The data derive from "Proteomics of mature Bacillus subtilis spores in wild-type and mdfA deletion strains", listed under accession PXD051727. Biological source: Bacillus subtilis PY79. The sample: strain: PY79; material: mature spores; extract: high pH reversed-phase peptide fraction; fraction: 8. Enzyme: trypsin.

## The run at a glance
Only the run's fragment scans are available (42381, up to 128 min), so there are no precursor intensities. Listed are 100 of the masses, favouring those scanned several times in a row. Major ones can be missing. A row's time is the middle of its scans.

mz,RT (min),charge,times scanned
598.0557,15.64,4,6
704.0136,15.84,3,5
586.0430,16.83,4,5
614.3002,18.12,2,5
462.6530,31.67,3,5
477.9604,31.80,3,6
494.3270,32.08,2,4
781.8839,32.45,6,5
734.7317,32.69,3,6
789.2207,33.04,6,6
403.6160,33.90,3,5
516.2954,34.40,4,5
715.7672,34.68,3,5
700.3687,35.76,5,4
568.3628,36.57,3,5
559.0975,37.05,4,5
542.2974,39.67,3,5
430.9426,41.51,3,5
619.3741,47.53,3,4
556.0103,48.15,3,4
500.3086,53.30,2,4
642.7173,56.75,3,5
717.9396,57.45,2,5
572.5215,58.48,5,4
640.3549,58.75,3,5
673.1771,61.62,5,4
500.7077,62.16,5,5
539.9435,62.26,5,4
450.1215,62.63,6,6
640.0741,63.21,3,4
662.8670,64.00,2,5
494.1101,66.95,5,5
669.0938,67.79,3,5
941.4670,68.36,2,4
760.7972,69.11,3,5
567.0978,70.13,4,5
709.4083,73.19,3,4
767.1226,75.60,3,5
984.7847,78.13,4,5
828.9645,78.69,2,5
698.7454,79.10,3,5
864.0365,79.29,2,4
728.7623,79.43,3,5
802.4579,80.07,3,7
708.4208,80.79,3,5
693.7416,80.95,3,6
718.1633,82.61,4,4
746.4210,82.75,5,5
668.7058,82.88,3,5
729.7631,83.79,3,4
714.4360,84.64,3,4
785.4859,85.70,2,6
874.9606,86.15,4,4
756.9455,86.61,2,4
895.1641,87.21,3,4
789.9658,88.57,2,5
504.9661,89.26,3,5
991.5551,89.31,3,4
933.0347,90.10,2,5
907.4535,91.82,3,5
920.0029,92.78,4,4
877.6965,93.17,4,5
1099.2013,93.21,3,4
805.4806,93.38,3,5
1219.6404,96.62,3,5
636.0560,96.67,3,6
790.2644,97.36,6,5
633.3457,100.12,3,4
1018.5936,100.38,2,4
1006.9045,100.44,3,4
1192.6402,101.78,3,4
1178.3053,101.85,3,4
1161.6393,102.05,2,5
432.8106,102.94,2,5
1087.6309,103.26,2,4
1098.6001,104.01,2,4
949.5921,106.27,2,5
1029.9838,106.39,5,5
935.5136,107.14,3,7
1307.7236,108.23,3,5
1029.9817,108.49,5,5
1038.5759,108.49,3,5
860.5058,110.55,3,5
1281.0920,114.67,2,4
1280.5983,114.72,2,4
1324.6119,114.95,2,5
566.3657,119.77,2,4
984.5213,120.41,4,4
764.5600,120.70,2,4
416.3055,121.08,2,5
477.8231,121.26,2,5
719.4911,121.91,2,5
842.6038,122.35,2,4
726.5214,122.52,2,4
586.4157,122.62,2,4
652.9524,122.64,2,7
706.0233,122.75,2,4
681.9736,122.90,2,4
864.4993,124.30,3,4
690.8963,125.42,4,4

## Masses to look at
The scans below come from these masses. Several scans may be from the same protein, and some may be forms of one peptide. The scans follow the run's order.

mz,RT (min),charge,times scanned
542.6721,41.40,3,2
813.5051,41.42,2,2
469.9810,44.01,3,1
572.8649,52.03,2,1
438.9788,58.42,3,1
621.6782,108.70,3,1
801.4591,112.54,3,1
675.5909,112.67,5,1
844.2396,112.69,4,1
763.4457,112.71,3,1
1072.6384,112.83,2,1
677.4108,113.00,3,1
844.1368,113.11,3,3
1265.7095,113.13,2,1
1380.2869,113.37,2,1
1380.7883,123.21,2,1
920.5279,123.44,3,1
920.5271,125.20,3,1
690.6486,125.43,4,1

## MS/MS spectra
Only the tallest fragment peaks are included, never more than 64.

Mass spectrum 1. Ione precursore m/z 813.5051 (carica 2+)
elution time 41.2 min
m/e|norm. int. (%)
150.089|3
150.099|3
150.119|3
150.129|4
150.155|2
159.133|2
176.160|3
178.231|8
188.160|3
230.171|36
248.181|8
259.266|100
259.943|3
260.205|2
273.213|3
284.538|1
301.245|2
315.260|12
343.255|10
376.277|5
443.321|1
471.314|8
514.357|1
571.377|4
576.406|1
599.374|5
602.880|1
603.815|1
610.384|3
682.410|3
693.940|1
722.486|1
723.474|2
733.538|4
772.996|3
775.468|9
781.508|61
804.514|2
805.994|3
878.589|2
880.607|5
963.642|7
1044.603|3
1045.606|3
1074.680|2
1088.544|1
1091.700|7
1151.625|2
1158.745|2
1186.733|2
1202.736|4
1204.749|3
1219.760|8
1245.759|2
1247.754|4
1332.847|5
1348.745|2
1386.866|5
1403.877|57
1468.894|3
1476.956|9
Fragment matches:
  376.277 y1 +K[TMT6plex]
  733.538 y2 +K[TMT6plex]
  880.607 y3 +F
  343.255 b1 +[TMT6plex]-I
  471.314 b2 +Q
  599.374 b3 +Q
  963.642 y4-64
  1091.700 y5-64
  1219.760 y6-64
  682.410 b4-64
  1186.733 b6-64
  315.260 a1
  443.321 a2
  571.377 a3
  781.508 precursor-64(2+)
  230.171 cleaved tag
Rank 1: [TMT6plex]-IQQM[Oxidation]FK[TMT6plex]K[TMT6plex] (probable)
From: Uncharacterized spore protein YtfJ (ytfJ, O34806)

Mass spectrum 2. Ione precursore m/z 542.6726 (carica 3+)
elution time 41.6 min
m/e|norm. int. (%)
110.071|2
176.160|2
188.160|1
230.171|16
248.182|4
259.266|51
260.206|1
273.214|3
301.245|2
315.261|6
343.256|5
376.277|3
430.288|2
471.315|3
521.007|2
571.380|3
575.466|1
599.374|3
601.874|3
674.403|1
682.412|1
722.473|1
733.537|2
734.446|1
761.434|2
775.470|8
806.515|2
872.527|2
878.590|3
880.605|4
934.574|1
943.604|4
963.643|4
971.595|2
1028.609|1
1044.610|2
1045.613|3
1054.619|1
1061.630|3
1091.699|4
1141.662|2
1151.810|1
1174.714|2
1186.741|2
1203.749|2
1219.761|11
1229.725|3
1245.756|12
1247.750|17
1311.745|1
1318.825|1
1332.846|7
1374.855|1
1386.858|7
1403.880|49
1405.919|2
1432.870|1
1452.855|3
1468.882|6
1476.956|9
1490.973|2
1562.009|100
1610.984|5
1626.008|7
Same neutral mass as scan 1, in a different charge state and at about the same time. Shared peaks include scan 1's b1, b2, b3, y1, y2 and y3.
Fragment matches:
  376.277 y1 +K[TMT6plex]
  733.537 y2 +K[TMT6plex]
  880.605 y3 +F
  343.256 b1 +[TMT6plex]-I
  471.315 b2 +Q
  599.374 b3 +Q
  963.643 y4-64
  1091.699 y5-64
  1219.761 y6-64
  682.412 b4-64
  1186.741 b6-64
  315.261 a1
  571.380 a3
  1626.008 precursor
  230.171 cleaved tag
Rank 1: [TMT6plex]-IQQM[Oxidation]FK[TMT6plex]K[TMT6plex] (probable)
From: Uncharacterized spore protein YtfJ (ytfJ, O34806)

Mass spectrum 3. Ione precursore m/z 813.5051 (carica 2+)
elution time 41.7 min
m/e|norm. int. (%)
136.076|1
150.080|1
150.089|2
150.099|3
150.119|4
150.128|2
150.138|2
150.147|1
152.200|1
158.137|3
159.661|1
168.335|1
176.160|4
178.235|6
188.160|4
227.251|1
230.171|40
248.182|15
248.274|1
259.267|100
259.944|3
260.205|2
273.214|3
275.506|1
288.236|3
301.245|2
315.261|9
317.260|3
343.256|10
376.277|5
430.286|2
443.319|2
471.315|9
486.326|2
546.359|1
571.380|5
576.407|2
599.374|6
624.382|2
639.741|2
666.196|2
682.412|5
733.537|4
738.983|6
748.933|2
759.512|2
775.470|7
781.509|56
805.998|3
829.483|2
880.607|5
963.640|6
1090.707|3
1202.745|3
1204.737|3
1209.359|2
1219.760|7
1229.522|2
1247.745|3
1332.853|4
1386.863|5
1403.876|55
Same precursor as scan 1. The peaks in common include that scan's b1, b2, b3, y1, y2 and y3.
Fragment matches:
  376.277 y1 +K[TMT6plex]
  733.537 y2 +K[TMT6plex]
  880.607 y3 +F
  343.256 b1 +[TMT6plex]-I
  471.315 b2 +Q
  599.374 b3 +Q
  963.640 y4-64
  1219.760 y6-64
  682.412 b4-64
  829.483 b5-64
  315.261 a1
  443.319 a2
  571.380 a3
  781.509 precursor-64(2+)
  230.171 cleaved tag
Rank 1: [TMT6plex]-IQQM[Oxidation]FK[TMT6plex]K[TMT6plex] (probable)
From: Uncharacterized spore protein YtfJ (ytfJ, O34806)

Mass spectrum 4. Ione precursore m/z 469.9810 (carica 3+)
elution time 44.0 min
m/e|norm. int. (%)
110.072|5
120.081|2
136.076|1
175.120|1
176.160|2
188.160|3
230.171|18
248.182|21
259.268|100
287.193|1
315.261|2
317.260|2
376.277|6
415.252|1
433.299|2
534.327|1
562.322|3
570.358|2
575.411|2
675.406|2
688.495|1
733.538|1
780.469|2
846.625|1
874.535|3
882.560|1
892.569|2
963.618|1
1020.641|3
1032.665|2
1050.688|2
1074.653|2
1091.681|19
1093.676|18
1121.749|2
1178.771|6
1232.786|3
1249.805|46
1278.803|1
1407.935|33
Fragment matches:
  376.277 y1 +K[TMT6plex]
  733.538 y2 +K[TMT6plex]
  846.625 y3 +L
  1121.749 y6 +AGF
  287.193 b1 +[TMT6plex]-G
  415.252 b3 +AG
  562.322 b4 +F
  675.406 b5 +L
  1032.665 b6 +K[TMT6plex]
  534.327 a4
  1407.935 precursor
  120.081 immonium F
  230.171 cleaved tag
Rank 1: [TMT6plex]-GAGFLK[TMT6plex]K[TMT6plex] (probable)
From: Spore protein YabQ (yabQ, P37559)

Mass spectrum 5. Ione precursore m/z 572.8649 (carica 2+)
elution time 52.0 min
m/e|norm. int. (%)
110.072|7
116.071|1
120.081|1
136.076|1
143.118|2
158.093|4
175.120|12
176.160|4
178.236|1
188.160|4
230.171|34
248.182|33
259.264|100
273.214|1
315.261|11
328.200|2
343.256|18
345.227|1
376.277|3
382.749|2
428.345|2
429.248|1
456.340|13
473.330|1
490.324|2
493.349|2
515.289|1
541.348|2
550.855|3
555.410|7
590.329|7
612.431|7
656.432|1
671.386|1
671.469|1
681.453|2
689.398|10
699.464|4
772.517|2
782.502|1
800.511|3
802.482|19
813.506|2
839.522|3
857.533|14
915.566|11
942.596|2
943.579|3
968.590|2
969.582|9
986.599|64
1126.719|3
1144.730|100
Fragment matches:
  175.120 y1 +R
  345.227 y3 +GI
  590.329 y6 +GST
  689.398 y7 +V
  802.482 y8 +I
  343.256 b1 +[TMT6plex]-L
  456.340 b2 +I
  555.410 b3 +V
  612.431 b4 +G
  699.464 b5 +S
  800.511 b6 +T
  857.533 b7 +G
  158.093 y1-17
  328.200 y3-17
  429.248 y4-17
  671.386 y7-18
  681.453 b5-18
  782.502 b6-18
  839.522 b7-18
  315.261 a1
  428.345 a2
  671.469 a5
  772.517 a6
  1144.730 precursor
  230.171 cleaved tag
Rank 1: [TMT6plex]-LIVGSTGIR (confident)
From: Uncharacterized spore protein YtfJ (ytfJ, O34806)

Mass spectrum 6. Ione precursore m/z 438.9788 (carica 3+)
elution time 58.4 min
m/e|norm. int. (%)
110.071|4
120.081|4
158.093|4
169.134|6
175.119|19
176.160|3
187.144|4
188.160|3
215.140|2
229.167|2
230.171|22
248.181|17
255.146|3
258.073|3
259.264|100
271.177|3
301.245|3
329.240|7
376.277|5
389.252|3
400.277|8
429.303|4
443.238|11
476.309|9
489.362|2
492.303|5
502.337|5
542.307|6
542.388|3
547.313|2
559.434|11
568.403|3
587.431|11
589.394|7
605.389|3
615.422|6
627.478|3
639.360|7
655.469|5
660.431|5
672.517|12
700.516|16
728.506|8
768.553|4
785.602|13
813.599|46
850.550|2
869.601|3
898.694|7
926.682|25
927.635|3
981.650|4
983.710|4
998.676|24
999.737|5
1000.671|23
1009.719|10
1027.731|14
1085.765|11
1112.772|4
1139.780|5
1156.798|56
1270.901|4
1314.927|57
Fragment matches:
  175.119 y1 +R
  389.252 y3 +TI
  502.337 y4 +I
  615.422 y5 +L
  728.506 y6 +L
  587.431 b1 +[TMT6plex]-K[TMT6plex]
  700.516 b2 +L
  813.599 b3 +L
  926.682 b4 +I
  1027.731 b5 +T
  158.093 y1-17
  271.177 y2-17
  1009.719 b5-18
  559.434 a1
  672.517 a2
  785.602 a3
  898.694 a4
  999.737 a5
  1314.927 precursor
  230.171 cleaved tag
Rank 1: [TMT6plex]-K[TMT6plex]LLITIR (confident)
From: Spore protein YabQ (yabQ, P37559)

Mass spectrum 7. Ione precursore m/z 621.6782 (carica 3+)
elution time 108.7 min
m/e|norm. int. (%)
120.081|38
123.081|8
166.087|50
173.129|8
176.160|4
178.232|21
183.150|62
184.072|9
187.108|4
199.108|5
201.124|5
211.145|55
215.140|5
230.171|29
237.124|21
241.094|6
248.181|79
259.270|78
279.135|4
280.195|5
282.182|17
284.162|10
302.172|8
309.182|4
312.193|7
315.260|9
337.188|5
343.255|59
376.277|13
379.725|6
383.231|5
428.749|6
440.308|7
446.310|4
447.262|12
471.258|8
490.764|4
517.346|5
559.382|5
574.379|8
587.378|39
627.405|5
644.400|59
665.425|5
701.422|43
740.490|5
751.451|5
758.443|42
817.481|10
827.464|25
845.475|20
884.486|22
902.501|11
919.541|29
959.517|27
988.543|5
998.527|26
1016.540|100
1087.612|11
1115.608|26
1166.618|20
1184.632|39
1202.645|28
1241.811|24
Fragment matches:
  166.087 y1 +F
  237.124 y2 +A
  447.262 y4 +PI
  343.255 b1 +[TMT6plex]-L
  440.308 b2 +P
  587.378 b3 +F
  644.400 b4 +G
  701.422 b5 +G
  758.443 b6 +G
  845.475 b7 +S
  902.501 b8 +G
  959.517 b9 +G
  1016.540 b10 +G
  1115.608 b11 +V
  1202.645 b12 +S
  827.464 b7-18
  884.486 b8-18
  998.527 b10-18
  1184.632 b12-18
  315.260 a1
  559.382 a3
  817.481 a7
  988.543 a10
  1087.612 a11
  173.129 int SI-28
  183.150 int PI-28
  187.108 int VS
  199.108 int TP
  201.124 int SI
  211.145 int PI
  215.140 int IT
  282.182 int PIA
  284.162 int SIT-18
  302.172 int SIT
  312.193 int ITP
  383.231 int TPIA
  120.081 immonium F
  230.171 cleaved tag
Rank 1: [TMT6plex]-LPFGGGSGGGVSITPIAF (confident)
From: Uncharacterized spore protein YtfJ (ytfJ, O34806)

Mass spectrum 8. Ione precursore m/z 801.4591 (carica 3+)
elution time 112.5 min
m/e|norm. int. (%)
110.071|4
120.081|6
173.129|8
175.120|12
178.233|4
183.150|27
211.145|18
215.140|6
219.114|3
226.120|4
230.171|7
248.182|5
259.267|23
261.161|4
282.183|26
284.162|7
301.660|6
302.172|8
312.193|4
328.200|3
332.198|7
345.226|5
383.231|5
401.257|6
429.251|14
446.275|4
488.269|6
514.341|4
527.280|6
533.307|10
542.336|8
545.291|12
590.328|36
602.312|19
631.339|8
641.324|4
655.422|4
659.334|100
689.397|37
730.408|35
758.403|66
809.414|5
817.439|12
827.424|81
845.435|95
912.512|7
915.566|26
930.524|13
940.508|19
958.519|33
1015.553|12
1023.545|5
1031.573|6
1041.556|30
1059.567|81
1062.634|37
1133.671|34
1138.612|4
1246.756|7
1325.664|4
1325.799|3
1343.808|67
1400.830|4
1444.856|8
Against scan 5, the neutral mass is about 1257.64 Da heavier. Recurring here: scan 5's y1, y3, y6 and y7.
Fragment matches:
  175.120 y1 +R
  345.226 y3 +GI
  446.275 y4 +T
  533.307 y5 +S
  590.328 y6 +G
  689.397 y7 +V
  915.566 y9 +LI
  1062.634 y10 +F
  1133.671 y11 +A
  1246.756 y12 +I
  1343.808 y13 +P
  1444.856 y14 +T
  488.269 b4
  545.291 b5 +G
  602.312 b6 +G
  659.334 b7 +G
  758.403 b8 +V
  845.435 b9 +S
  958.519 b10 +I
  1059.567 b11 +T
  328.200 y3-17
  429.251 y4-17
  1325.799 y13-18
  527.280 b5-18
  641.324 b7-18
  827.424 b9-18
  940.508 b10-18
  1041.556 b11-18
  1138.612 b12-18
  631.339 a7
  730.408 a8
  817.439 a9
  930.524 a10
  1031.573 a11
  183.150 int PI-28
  211.145 int PI
  215.140 int IT
  219.114 int AF
  261.161 int FL
  282.183 int PIA
  284.162 int SIT-18
  302.172 int SIT
  312.193 int ITP
  332.198 int IAF
  383.231 int TPIA
  542.336 int PIAFL
  655.422 int PIAFLI
  120.081 immonium F
  230.171 cleaved tag
Rank 1: [TMT6plex]-GGGSGGGVSITPIAFLIVGSTGIR (confident)
From: Uncharacterized spore protein YtfJ (ytfJ, O34806)

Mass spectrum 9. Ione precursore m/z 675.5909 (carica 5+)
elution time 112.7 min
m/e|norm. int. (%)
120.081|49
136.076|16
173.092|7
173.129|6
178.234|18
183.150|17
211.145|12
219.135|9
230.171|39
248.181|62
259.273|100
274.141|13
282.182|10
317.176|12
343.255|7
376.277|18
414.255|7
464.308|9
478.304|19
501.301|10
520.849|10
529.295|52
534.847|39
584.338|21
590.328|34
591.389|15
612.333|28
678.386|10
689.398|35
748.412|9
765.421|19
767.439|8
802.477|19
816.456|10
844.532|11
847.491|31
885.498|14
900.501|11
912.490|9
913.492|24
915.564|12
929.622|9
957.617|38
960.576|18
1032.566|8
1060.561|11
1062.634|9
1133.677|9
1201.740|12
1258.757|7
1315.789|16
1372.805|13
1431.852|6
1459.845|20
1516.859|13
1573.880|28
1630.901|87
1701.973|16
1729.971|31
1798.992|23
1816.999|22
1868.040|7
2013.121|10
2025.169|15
Relative to scan 8, this peptide measures about 971.56 Da heavier. Recurring here: that scan's y6, y7, y9, y10 and y11. Shifted by that mass: scan 8's b4 to 1459.845 (b10 here), b5 to 1516.859 (b11 here), b6 to 1573.880 (b12 here), b7 to 1630.901 (b13 here), b8 to 1729.971 (b14 here).
Fragment matches:
  590.328 y6
  689.398 y7 +V
  802.477 y8 +I
  915.564 y9 +L
  1062.634 y10 +F
  1133.677 y11 +A
  844.532 b3 +[TMT6plex]-EQK[TMT6plex]
  957.617 b4 +L
  1201.740 b6 +PF
  1258.757 b7 +G
  1315.789 b8 +G
  1372.805 b9 +G
  1459.845 b10 +S
  1516.859 b11 +G
  1573.880 b12 +G
  1630.901 b13 +G
  1729.971 b14 +V
  1816.999 b15 +S
  414.255 b3-17(2+)
  678.386 b9-17(2+)
  1798.992 b15-18
  2013.121 b17-18
  929.622 a4
  1701.973 a14
  183.150 int LP-28
  211.145 int LP
  282.182 int PIA
  120.081 immonium F
  230.171 cleaved tag
Rank 1: [TMT6plex]-EQK[TMT6plex]LPFGGGSGGGVSITPIAFLIVGSTGIR (confident)
From: Uncharacterized spore protein YtfJ (ytfJ, O34806)

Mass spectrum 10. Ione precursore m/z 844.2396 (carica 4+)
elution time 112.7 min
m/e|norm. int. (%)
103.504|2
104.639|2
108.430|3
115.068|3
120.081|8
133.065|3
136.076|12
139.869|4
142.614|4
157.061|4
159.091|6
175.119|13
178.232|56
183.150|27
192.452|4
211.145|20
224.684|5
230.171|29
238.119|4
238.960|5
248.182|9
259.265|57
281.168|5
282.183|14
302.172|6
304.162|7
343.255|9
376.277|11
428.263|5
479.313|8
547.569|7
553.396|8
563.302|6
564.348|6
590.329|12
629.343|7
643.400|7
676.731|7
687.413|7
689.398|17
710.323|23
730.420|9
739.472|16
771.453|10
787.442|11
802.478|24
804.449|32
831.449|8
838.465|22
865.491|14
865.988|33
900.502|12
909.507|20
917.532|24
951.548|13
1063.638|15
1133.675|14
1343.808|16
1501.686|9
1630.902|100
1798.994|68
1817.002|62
Same neutral mass as scan 9, in a different charge state and at about the same time. Recurring here: that scan's b13, b15, y6, y7, y8 and y11.
Fragment matches:
  175.119 y1 +R
  590.329 y6
  689.398 y7 +V
  802.478 y8 +I
  1133.675 y11 +AFL
  1343.808 y13 +PI
  479.313 b4(2+)
  730.420 b10(2+)
  787.442 b12(2+) +GG
  1630.902 b13 +G
  865.491 b14(2+) +V
  1817.002 b15 +S
  428.263 y4-18
  1798.994 b15-18
  900.502 b15-17(2+)
  183.150 int LP-28
  211.145 int LP
  282.183 int PIA
  302.172 int SIT
  120.081 immonium F
  230.171 cleaved tag
Rank 1: [TMT6plex]-EQK[TMT6plex]LPFGGGSGGGVSITPIAFLIVGSTGIR (probable)
From: Uncharacterized spore protein YtfJ (ytfJ, O34806)

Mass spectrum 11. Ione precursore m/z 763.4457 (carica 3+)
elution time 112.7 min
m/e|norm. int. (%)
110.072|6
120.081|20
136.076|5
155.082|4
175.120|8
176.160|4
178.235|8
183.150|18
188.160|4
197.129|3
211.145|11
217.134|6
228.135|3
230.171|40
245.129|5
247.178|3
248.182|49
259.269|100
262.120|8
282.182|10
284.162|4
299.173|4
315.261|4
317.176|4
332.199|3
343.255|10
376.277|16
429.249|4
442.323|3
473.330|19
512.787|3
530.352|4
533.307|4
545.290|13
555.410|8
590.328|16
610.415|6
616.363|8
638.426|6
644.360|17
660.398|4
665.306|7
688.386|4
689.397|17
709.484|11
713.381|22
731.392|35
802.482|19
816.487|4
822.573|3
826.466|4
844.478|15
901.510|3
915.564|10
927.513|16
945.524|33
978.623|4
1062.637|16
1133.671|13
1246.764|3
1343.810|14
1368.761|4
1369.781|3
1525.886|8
Relative to scan 8, this peptide measures about 114.04 Da lighter. Shared peaks include that scan's y5, y6, y7, y9, y10, y11, y12 and y13. Shifted by that mass: scan 8's b7 to 545.290 (b5 here), b8 to 644.360 (b6 here), b9 to 731.392 (b7 here), b10 to 844.478 (b8 here), b11 to 945.524 (b9 here).
Fragment matches:
  175.120 y1 +R
  533.307 y5
  590.328 y6 +G
  689.397 y7 +V
  802.482 y8 +I
  915.564 y9 +L
  1062.637 y10 +F
  1133.671 y11 +A
  1246.764 y12 +I
  1343.810 y13 +P
  545.290 b5
  644.360 b6 +V
  731.392 b7 +S
  844.478 b8 +I
  945.524 b9 +T
  429.249 y4-17
  713.381 b7-18
  826.466 b8-18
  927.513 b9-18
  616.363 a6
  816.487 a8
  183.150 int PI-28
  211.145 int PI
  282.182 int PIA
  332.199 int IAF
  120.081 immonium F
  230.171 cleaved tag
Rank 1: [TMT6plex]-GSGGGVSITPIAFLIVGSTGIR (confident)
From: Uncharacterized spore protein YtfJ (ytfJ, O34806)

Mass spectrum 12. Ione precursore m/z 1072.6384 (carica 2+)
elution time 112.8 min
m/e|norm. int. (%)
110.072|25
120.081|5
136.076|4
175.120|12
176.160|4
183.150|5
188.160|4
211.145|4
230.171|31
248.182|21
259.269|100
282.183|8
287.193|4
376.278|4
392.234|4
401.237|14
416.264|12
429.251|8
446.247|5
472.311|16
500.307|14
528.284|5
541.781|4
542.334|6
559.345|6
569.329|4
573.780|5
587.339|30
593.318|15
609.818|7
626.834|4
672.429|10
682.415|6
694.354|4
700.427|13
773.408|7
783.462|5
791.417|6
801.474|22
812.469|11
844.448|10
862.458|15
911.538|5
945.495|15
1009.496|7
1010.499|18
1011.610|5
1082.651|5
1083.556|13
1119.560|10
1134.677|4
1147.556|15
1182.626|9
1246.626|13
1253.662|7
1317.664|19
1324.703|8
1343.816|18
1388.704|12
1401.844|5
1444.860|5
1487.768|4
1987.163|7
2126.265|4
Relative to scan 11, the neutral mass is about 144.05 Da lighter. Recurring here: scan 11's y1 and y13. Moved by the same mass: scan 11's b5 to 401.237 (b3 here), b6 to 500.307 (b4 here), b7 to 587.339 (b5 here), b8 to 700.427 (b6 here), b9 to 801.474 (b7 here).
Fragment matches:
  175.120 y1 +R
  1343.816 y13
  1444.860 y14 +T
  287.193 b1 +[TMT6plex]-G
  401.237 b3 +GG
  500.307 b4 +V
  587.339 b5 +S
  700.427 b6 +I
  801.474 b7 +T
  1011.610 b9 +PI
  1082.651 b10 +A
  429.251 y4-17
  569.329 b5-18
  682.415 b6-18
  783.462 b7-18
  472.311 a4
  559.345 a5
  672.429 a6
  282.183 int PIA
  542.334 int PIAFL
  120.081 immonium F
  230.171 cleaved tag
Rank 1: [TMT6plex]-GGGVSITPIAFLIVGSTGIR (probable)
From: Uncharacterized spore protein YtfJ (ytfJ, O34806)

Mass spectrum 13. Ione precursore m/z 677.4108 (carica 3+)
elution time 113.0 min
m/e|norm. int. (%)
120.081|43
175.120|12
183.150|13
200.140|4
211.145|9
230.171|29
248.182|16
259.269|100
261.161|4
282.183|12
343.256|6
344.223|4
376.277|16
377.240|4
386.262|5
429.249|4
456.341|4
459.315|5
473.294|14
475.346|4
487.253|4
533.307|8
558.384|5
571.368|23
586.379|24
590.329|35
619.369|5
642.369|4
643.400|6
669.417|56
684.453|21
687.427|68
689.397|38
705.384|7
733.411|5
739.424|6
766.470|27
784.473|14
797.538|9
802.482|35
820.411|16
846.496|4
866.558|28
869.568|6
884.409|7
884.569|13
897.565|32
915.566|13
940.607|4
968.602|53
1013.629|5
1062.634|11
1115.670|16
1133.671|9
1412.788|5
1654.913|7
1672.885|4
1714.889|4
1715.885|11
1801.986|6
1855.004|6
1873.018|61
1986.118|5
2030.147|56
Against scan 12, the neutral mass is about 114.05 Da lighter. Recurring here: that scan's y1. Shifted by that mass: that scan's b4 to 386.262 (b2 here), b5 to 473.294 (b3 here), b6 to 586.379 (b4 here), b7 to 687.427 (b5 here), b9 to 897.565 (b7 here).
Fragment matches:
  175.120 y1 +R
  533.307 y5
  590.329 y6 +G
  689.397 y7 +V
  802.482 y8 +I
  915.566 y9 +L
  1062.634 y10 +F
  1133.671 y11 +A
  386.262 b2 +[TMT6plex]-GV
  473.294 b3 +S
  586.379 b4 +I
  687.427 b5 +T
  784.473 b6 +P
  897.565 b7 +I
  968.602 b8 +A
  1115.670 b9 +F
  429.249 y4-17
  669.417 b5-18
  766.470 b6-18
  558.384 a4
  869.568 a7
  940.607 a8
  183.150 int PI-28
  211.145 int PI
  261.161 int FL
  282.183 int PIA
  120.081 immonium F
  230.171 cleaved tag
Rank 1: [TMT6plex]-GVSITPIAFLIVGSTGIR (confident)
From: Uncharacterized spore protein YtfJ (ytfJ, O34806)

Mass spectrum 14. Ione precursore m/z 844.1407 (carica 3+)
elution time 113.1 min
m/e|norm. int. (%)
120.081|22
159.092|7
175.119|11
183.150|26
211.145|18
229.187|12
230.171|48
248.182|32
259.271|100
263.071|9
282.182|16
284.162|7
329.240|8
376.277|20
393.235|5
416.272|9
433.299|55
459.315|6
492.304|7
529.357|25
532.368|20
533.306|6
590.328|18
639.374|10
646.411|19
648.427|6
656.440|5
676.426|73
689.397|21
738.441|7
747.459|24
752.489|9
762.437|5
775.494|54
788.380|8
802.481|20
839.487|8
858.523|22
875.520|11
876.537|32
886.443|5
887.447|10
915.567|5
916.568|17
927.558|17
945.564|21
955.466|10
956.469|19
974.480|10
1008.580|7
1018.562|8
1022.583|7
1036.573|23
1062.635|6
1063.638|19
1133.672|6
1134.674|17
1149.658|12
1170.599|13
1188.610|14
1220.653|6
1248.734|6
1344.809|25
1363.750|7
Compared with scan 8, this peptide measures about 128.04 Da heavier. Shared peaks include scan 8's y1, y5, y6, y7, y9, y10 and y11. Shifted by that mass: scan 8's b8 to 886.443 (b11 here).
Fragment matches:
  175.119 y1 +R
  533.306 y5
  590.328 y6 +G
  689.397 y7 +V
  802.481 y8 +I
  915.567 y9 +L
  1062.635 y10 +F
  1133.672 y11 +A
  211.145 b2 +LP
  886.443 b11
  393.235 y8-17(2+)
  955.466 b12-18
  183.150 a2
  120.081 immonium F
Rank 1: LPFGGGSGGGVSITPIAFLIVGSTGIR (probable)
From: Uncharacterized spore protein YtfJ (ytfJ, O34806)

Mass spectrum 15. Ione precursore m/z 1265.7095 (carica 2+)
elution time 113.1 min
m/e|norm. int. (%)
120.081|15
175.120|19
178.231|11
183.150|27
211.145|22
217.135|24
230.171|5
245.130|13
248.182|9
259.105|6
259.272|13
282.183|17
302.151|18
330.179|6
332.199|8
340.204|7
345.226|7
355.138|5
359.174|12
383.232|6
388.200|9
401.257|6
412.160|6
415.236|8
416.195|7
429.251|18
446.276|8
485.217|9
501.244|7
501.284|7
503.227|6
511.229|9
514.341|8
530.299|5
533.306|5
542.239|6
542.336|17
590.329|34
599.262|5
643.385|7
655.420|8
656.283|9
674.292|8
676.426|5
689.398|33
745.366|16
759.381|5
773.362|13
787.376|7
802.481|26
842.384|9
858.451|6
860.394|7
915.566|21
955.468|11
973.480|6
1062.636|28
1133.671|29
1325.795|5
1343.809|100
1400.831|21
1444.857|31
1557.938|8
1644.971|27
Same neutral mass as scan 14, in a different charge state and at about the same time. Recurring here: that scan's y1, y5, y6, y7, y8, y9, y10 and y11.
Fragment matches:
  175.120 y1 +R
  345.226 y3 +GI
  446.276 y4 +T
  533.306 y5 +S
  590.329 y6 +G
  689.398 y7 +V
  802.481 y8 +I
  915.566 y9 +L
  1062.636 y10 +F
  1133.671 y11 +A
  1343.809 y13 +PI
  1444.857 y14 +T
  1557.938 y15 +I
  1644.971 y16 +S
  211.145 b2 +LP
  415.236 b4 +FG
  787.376 b10
  973.480 b12 +VS
  429.251 y4-17
  1325.795 y13-18
  340.204 b3-18
  955.468 b12-18
  183.150 a2
  759.381 a10
  217.135 int PF-28
  245.130 int PF
  259.105 int GGGS
  282.183 int PIA
  302.151 int PFG
  332.199 int IAF
  359.174 int PFGG
  383.232 int TPIA
  416.195 int PFGGG
  503.227 int PFGGGS
  542.336 int PIAFL
  655.420 int PIAFLI
  120.081 immonium F
Rank 1: LPFGGGSGGGVSITPIAFLIVGSTGIR (confident)
From: Uncharacterized spore protein YtfJ (ytfJ, O34806)

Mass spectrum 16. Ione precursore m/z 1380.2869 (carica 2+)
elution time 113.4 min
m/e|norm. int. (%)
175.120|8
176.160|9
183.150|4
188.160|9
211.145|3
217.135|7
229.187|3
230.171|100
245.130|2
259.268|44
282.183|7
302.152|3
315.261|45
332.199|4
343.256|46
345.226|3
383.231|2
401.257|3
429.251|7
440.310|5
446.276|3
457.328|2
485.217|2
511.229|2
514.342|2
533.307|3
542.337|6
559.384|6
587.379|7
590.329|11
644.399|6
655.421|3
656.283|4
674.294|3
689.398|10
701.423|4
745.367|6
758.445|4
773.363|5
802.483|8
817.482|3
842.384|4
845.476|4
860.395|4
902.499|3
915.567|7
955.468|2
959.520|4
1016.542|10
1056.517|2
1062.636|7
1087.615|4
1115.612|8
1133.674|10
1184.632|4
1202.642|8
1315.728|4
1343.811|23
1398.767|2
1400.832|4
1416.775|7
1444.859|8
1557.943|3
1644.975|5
Relative to scan 15, the neutral mass is about 229.15 Da heavier. Recurring here: scan 15's y8, y9, y10, y11, y13, y14, y15 and y16. Shifted by that mass: that scan's b2 to 440.310, b4 to 644.399, b10 to 1016.542, b12 to 1202.642.
Fragment matches:
  175.120 y1 +R
  345.226 y3 +GI
  446.276 y4 +T
  533.307 y5 +S
  590.329 y6 +G
  689.398 y7 +V
  802.483 y8 +I
  915.567 y9 +L
  1062.636 y10 +F
  1133.674 y11 +A
  1343.811 y13 +PI
  1444.859 y14 +T
  1557.943 y15 +I
  1644.975 y16 +S
  343.256 b1 +[TMT6plex]-L
  440.310 b2 +P
  587.379 b3 +F
  644.399 b4 +G
  701.423 b5 +G
  758.445 b6 +G
  845.476 b7 +S
  902.499 b8 +G
  959.520 b9 +G
  1016.542 b10 +G
  1115.612 b11 +V
  1202.642 b12 +S
  1315.728 b13 +I
  1416.775 b14 +T
  429.251 y4-17
  1184.632 b12-18
  1398.767 b14-18
  315.261 a1
  559.384 a3
  817.482 a7
  1087.615 a11
  183.150 int PI-28
  211.145 int PI
  217.135 int PF-28
  245.130 int PF
  282.183 int PIA
  302.152 int PFG
  332.199 int IAF
  383.231 int TPIA
  542.337 int PIAFL
  655.421 int PIAFLI
  230.171 cleaved tag
Rank 1: [TMT6plex]-LPFGGGSGGGVSITPIAFLIVGSTGIR (confident)
From: Uncharacterized spore protein YtfJ (ytfJ, O34806)

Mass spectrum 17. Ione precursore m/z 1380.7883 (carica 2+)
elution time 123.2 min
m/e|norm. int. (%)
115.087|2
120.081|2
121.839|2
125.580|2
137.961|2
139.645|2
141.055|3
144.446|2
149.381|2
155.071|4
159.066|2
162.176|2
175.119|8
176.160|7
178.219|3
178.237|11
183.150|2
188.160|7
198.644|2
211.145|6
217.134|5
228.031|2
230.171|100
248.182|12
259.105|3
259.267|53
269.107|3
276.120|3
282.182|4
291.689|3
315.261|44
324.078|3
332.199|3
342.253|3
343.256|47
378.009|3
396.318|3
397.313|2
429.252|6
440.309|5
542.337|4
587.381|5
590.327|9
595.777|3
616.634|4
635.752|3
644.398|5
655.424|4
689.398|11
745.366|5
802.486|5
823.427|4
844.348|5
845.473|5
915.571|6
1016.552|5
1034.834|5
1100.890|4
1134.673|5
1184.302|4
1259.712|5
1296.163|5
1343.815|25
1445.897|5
Fragment matches:
  175.119 y1 +R
  590.327 y6
  689.398 y7 +V
  802.486 y8 +I
  915.571 y9 +L
  1343.815 y13
  343.256 b1 +[TMT6plex]-L
  440.309 b2 +P
  587.381 b3 +F
  644.398 b4 +G
  845.473 b7 +GGS
  1016.552 b10 +GGG
  429.252 y4-17
  315.261 a1
  259.105 int GGGS
  282.182 int PIA
  332.199 int IAF
  542.337 int PIAFL
  655.424 int PIAFLI
  120.081 immonium F
  230.171 cleaved tag
Rank 1: [TMT6plex]-LPFGGGSGGGVSITPIAFLIVGSTGIR at M+1 (probable)
From: Uncharacterized spore protein YtfJ (ytfJ, O34806)

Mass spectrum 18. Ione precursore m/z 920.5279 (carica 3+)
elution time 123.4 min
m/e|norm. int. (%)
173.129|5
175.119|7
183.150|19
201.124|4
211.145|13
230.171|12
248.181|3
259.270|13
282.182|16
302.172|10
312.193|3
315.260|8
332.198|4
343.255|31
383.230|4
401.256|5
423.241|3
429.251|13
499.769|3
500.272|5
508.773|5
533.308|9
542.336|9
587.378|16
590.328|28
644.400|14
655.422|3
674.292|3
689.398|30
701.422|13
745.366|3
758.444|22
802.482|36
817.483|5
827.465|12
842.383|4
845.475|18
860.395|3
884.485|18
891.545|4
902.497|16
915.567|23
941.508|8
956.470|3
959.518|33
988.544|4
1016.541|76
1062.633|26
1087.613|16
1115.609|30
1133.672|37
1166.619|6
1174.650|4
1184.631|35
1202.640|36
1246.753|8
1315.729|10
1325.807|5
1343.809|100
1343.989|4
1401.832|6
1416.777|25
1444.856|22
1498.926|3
The same neutral mass as scan 16, at another charge, but 10 min later. The peaks in common include that scan's y6, y7, y8, y9, y10, y11, y13 and y14.
Fragment matches:
  175.119 y1 +R
  533.308 y5
  590.328 y6 +G
  689.398 y7 +V
  802.482 y8 +I
  915.567 y9 +L
  1062.633 y10 +F
  1133.672 y11 +A
  1246.753 y12 +I
  1343.809 y13 +P
  1444.856 y14 +T
  343.255 b1 +[TMT6plex]-L
  587.378 b3 +PF
  644.400 b4 +G
  701.422 b5 +G
  758.444 b6 +G
  845.475 b7 +S
  902.497 b8 +G
  959.518 b9 +G
  1016.541 b10 +G
  1115.609 b11 +V
  1202.640 b12 +S
  1315.729 b13 +I
  1416.777 b14 +T
  429.251 y4-17
  1325.807 y13-18
  827.465 b7-18
  884.485 b8-18
  941.508 b9-18
  1184.631 b12-18
  315.260 a1
  817.483 a7
  988.544 a10
  1087.613 a11
  1174.650 a12
  173.129 int SI-28
  183.150 int PI-28
  201.124 int SI
  211.145 int PI
  282.182 int PIA
  302.172 int SIT
  312.193 int ITP
  332.198 int IAF
  383.230 int TPIA
  542.336 int PIAFL
  655.422 int PIAFLI
  230.171 cleaved tag
Rank 1: [TMT6plex]-LPFGGGSGGGVSITPIAFLIVGSTGIR (confident)
From: Uncharacterized spore protein YtfJ (ytfJ, O34806)

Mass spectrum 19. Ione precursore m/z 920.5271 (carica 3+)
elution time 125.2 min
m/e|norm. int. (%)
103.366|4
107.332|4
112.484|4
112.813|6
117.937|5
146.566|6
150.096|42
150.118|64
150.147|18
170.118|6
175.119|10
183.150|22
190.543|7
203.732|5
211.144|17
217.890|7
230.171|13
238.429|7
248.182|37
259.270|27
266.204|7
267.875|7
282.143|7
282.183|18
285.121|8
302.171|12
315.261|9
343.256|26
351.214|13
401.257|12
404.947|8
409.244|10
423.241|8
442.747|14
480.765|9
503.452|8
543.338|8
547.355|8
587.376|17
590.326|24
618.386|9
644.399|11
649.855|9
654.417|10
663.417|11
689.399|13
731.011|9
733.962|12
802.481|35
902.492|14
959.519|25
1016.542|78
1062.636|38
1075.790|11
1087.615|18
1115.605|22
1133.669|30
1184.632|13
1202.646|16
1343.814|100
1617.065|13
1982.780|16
The same neutral mass as scan 16, at another charge, but 12 min later. Recurring here: that scan's b12, y1, y6, y7, y8, y10, y11 and y13.
Fragment matches:
  175.119 y1 +R
  590.326 y6
  689.399 y7 +V
  802.481 y8 +I
  1062.636 y10 +FL
  1133.669 y11 +A
  1343.814 y13 +PI
  343.256 b1 +[TMT6plex]-L
  587.376 b3 +PF
  644.399 b4 +G
  902.492 b8
  959.519 b9 +G
  1016.542 b10 +G
  1115.605 b11 +V
  1202.646 b12 +S
  1184.632 b12-18
  315.261 a1
  1087.615 a11
  183.150 int PI-28
  211.144 int PI
  282.183 int PIA
  302.171 int SIT
  230.171 cleaved tag
Rank 1: [TMT6plex]-LPFGGGSGGGVSITPIAFLIVGSTGIR (confident)
From: Uncharacterized spore protein YtfJ (ytfJ, O34806)

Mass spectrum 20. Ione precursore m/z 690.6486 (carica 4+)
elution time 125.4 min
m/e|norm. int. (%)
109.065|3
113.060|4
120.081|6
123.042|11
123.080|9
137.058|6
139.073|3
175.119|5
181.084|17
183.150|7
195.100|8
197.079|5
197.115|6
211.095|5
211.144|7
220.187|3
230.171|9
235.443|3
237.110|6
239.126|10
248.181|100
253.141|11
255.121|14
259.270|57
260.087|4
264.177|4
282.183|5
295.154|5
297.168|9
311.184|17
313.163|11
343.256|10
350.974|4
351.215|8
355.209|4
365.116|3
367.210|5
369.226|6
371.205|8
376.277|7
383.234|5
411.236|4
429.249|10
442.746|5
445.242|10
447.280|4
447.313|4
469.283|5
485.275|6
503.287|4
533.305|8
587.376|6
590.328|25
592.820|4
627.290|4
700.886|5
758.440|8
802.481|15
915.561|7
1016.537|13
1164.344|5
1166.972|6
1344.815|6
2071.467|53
Same neutral mass as scan 18, in a different charge state, but 2 min later. Shared peaks include scan 18's b3, b6, b10, y1, y5, y6, y8 and y9.
Fragment matches:
  175.119 y1 +R
  533.305 y5
  590.328 y6 +G
  802.481 y8 +IV
  915.561 y9 +L
  343.256 b1 +[TMT6plex]-L
  587.376 b3 +PF
  758.440 b6 +GGG
  1016.537 b10
  429.249 y4-17
  120.081 immonium F
  230.171 cleaved tag
Rank 1: [TMT6plex]-LPFGGGSGGGVSITPIAFLIVGSTGIR (probable)
From: Uncharacterized spore protein YtfJ (ytfJ, O34806)

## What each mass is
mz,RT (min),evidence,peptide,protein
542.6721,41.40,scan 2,[TMT6plex]-IQQM[Oxidation]FK[TMT6plex]K[TMT6plex],ytfJ
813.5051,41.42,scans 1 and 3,[TMT6plex]-IQQM[Oxidation]FK[TMT6plex]K[TMT6plex],ytfJ
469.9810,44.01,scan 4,[TMT6plex]-GAGFLK[TMT6plex]K[TMT6plex],yabQ
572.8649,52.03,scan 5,[TMT6plex]-LIVGSTGIR,ytfJ
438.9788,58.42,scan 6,[TMT6plex]-K[TMT6plex]LLITIR,yabQ
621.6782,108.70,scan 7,[TMT6plex]-LPFGGGSGGGVSITPIAF,ytfJ
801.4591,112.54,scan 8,[TMT6plex]-GGGSGGGVSITPIAFLIVGSTGIR,ytfJ
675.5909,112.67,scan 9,[TMT6plex]-EQK[TMT6plex]LPFGGGSGGGVSITPIAFLIVGSTGIR,ytfJ
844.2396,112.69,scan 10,[TMT6plex]-EQK[TMT6plex]LPFGGGSGGGVSITPIAFLIVGSTGIR,ytfJ
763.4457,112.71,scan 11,[TMT6plex]-GSGGGVSITPIAFLIVGSTGIR,ytfJ
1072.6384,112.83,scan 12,[TMT6plex]-GGGVSITPIAFLIVGSTGIR,ytfJ
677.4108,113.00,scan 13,[TMT6plex]-GVSITPIAFLIVGSTGIR,ytfJ
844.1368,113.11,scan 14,LPFGGGSGGGVSITPIAFLIVGSTGIR,ytfJ
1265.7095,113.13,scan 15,LPFGGGSGGGVSITPIAFLIVGSTGIR,ytfJ
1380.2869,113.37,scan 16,[TMT6plex]-LPFGGGSGGGVSITPIAFLIVGSTGIR,ytfJ
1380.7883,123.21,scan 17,[TMT6plex]-LPFGGGSGGGVSITPIAFLIVGSTGIR at M+1,ytfJ
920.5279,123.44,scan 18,[TMT6plex]-LPFGGGSGGGVSITPIAFLIVGSTGIR,ytfJ
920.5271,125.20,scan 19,[TMT6plex]-LPFGGGSGGGVSITPIAFLIVGSTGIR,ytfJ
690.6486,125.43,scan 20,[TMT6plex]-LPFGGGSGGGVSITPIAFLIVGSTGIR,ytfJ

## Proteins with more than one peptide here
- Scans 1, 2, 3, 5, 7, 8, 9, 10, 11, 12, 13, 14, 15, 16, 17, 18, 19 and 20: 9 peptides of Uncharacterized spore protein YtfJ (ytfJ, O34806). These scans cover residues 72-101 and 126-132 of its 151 residues.
- Scans 4 and 6: 2 peptides of Spore protein YabQ (yabQ, P37559). These scans cover residues 187-193 and 196-202 of its 211 residues.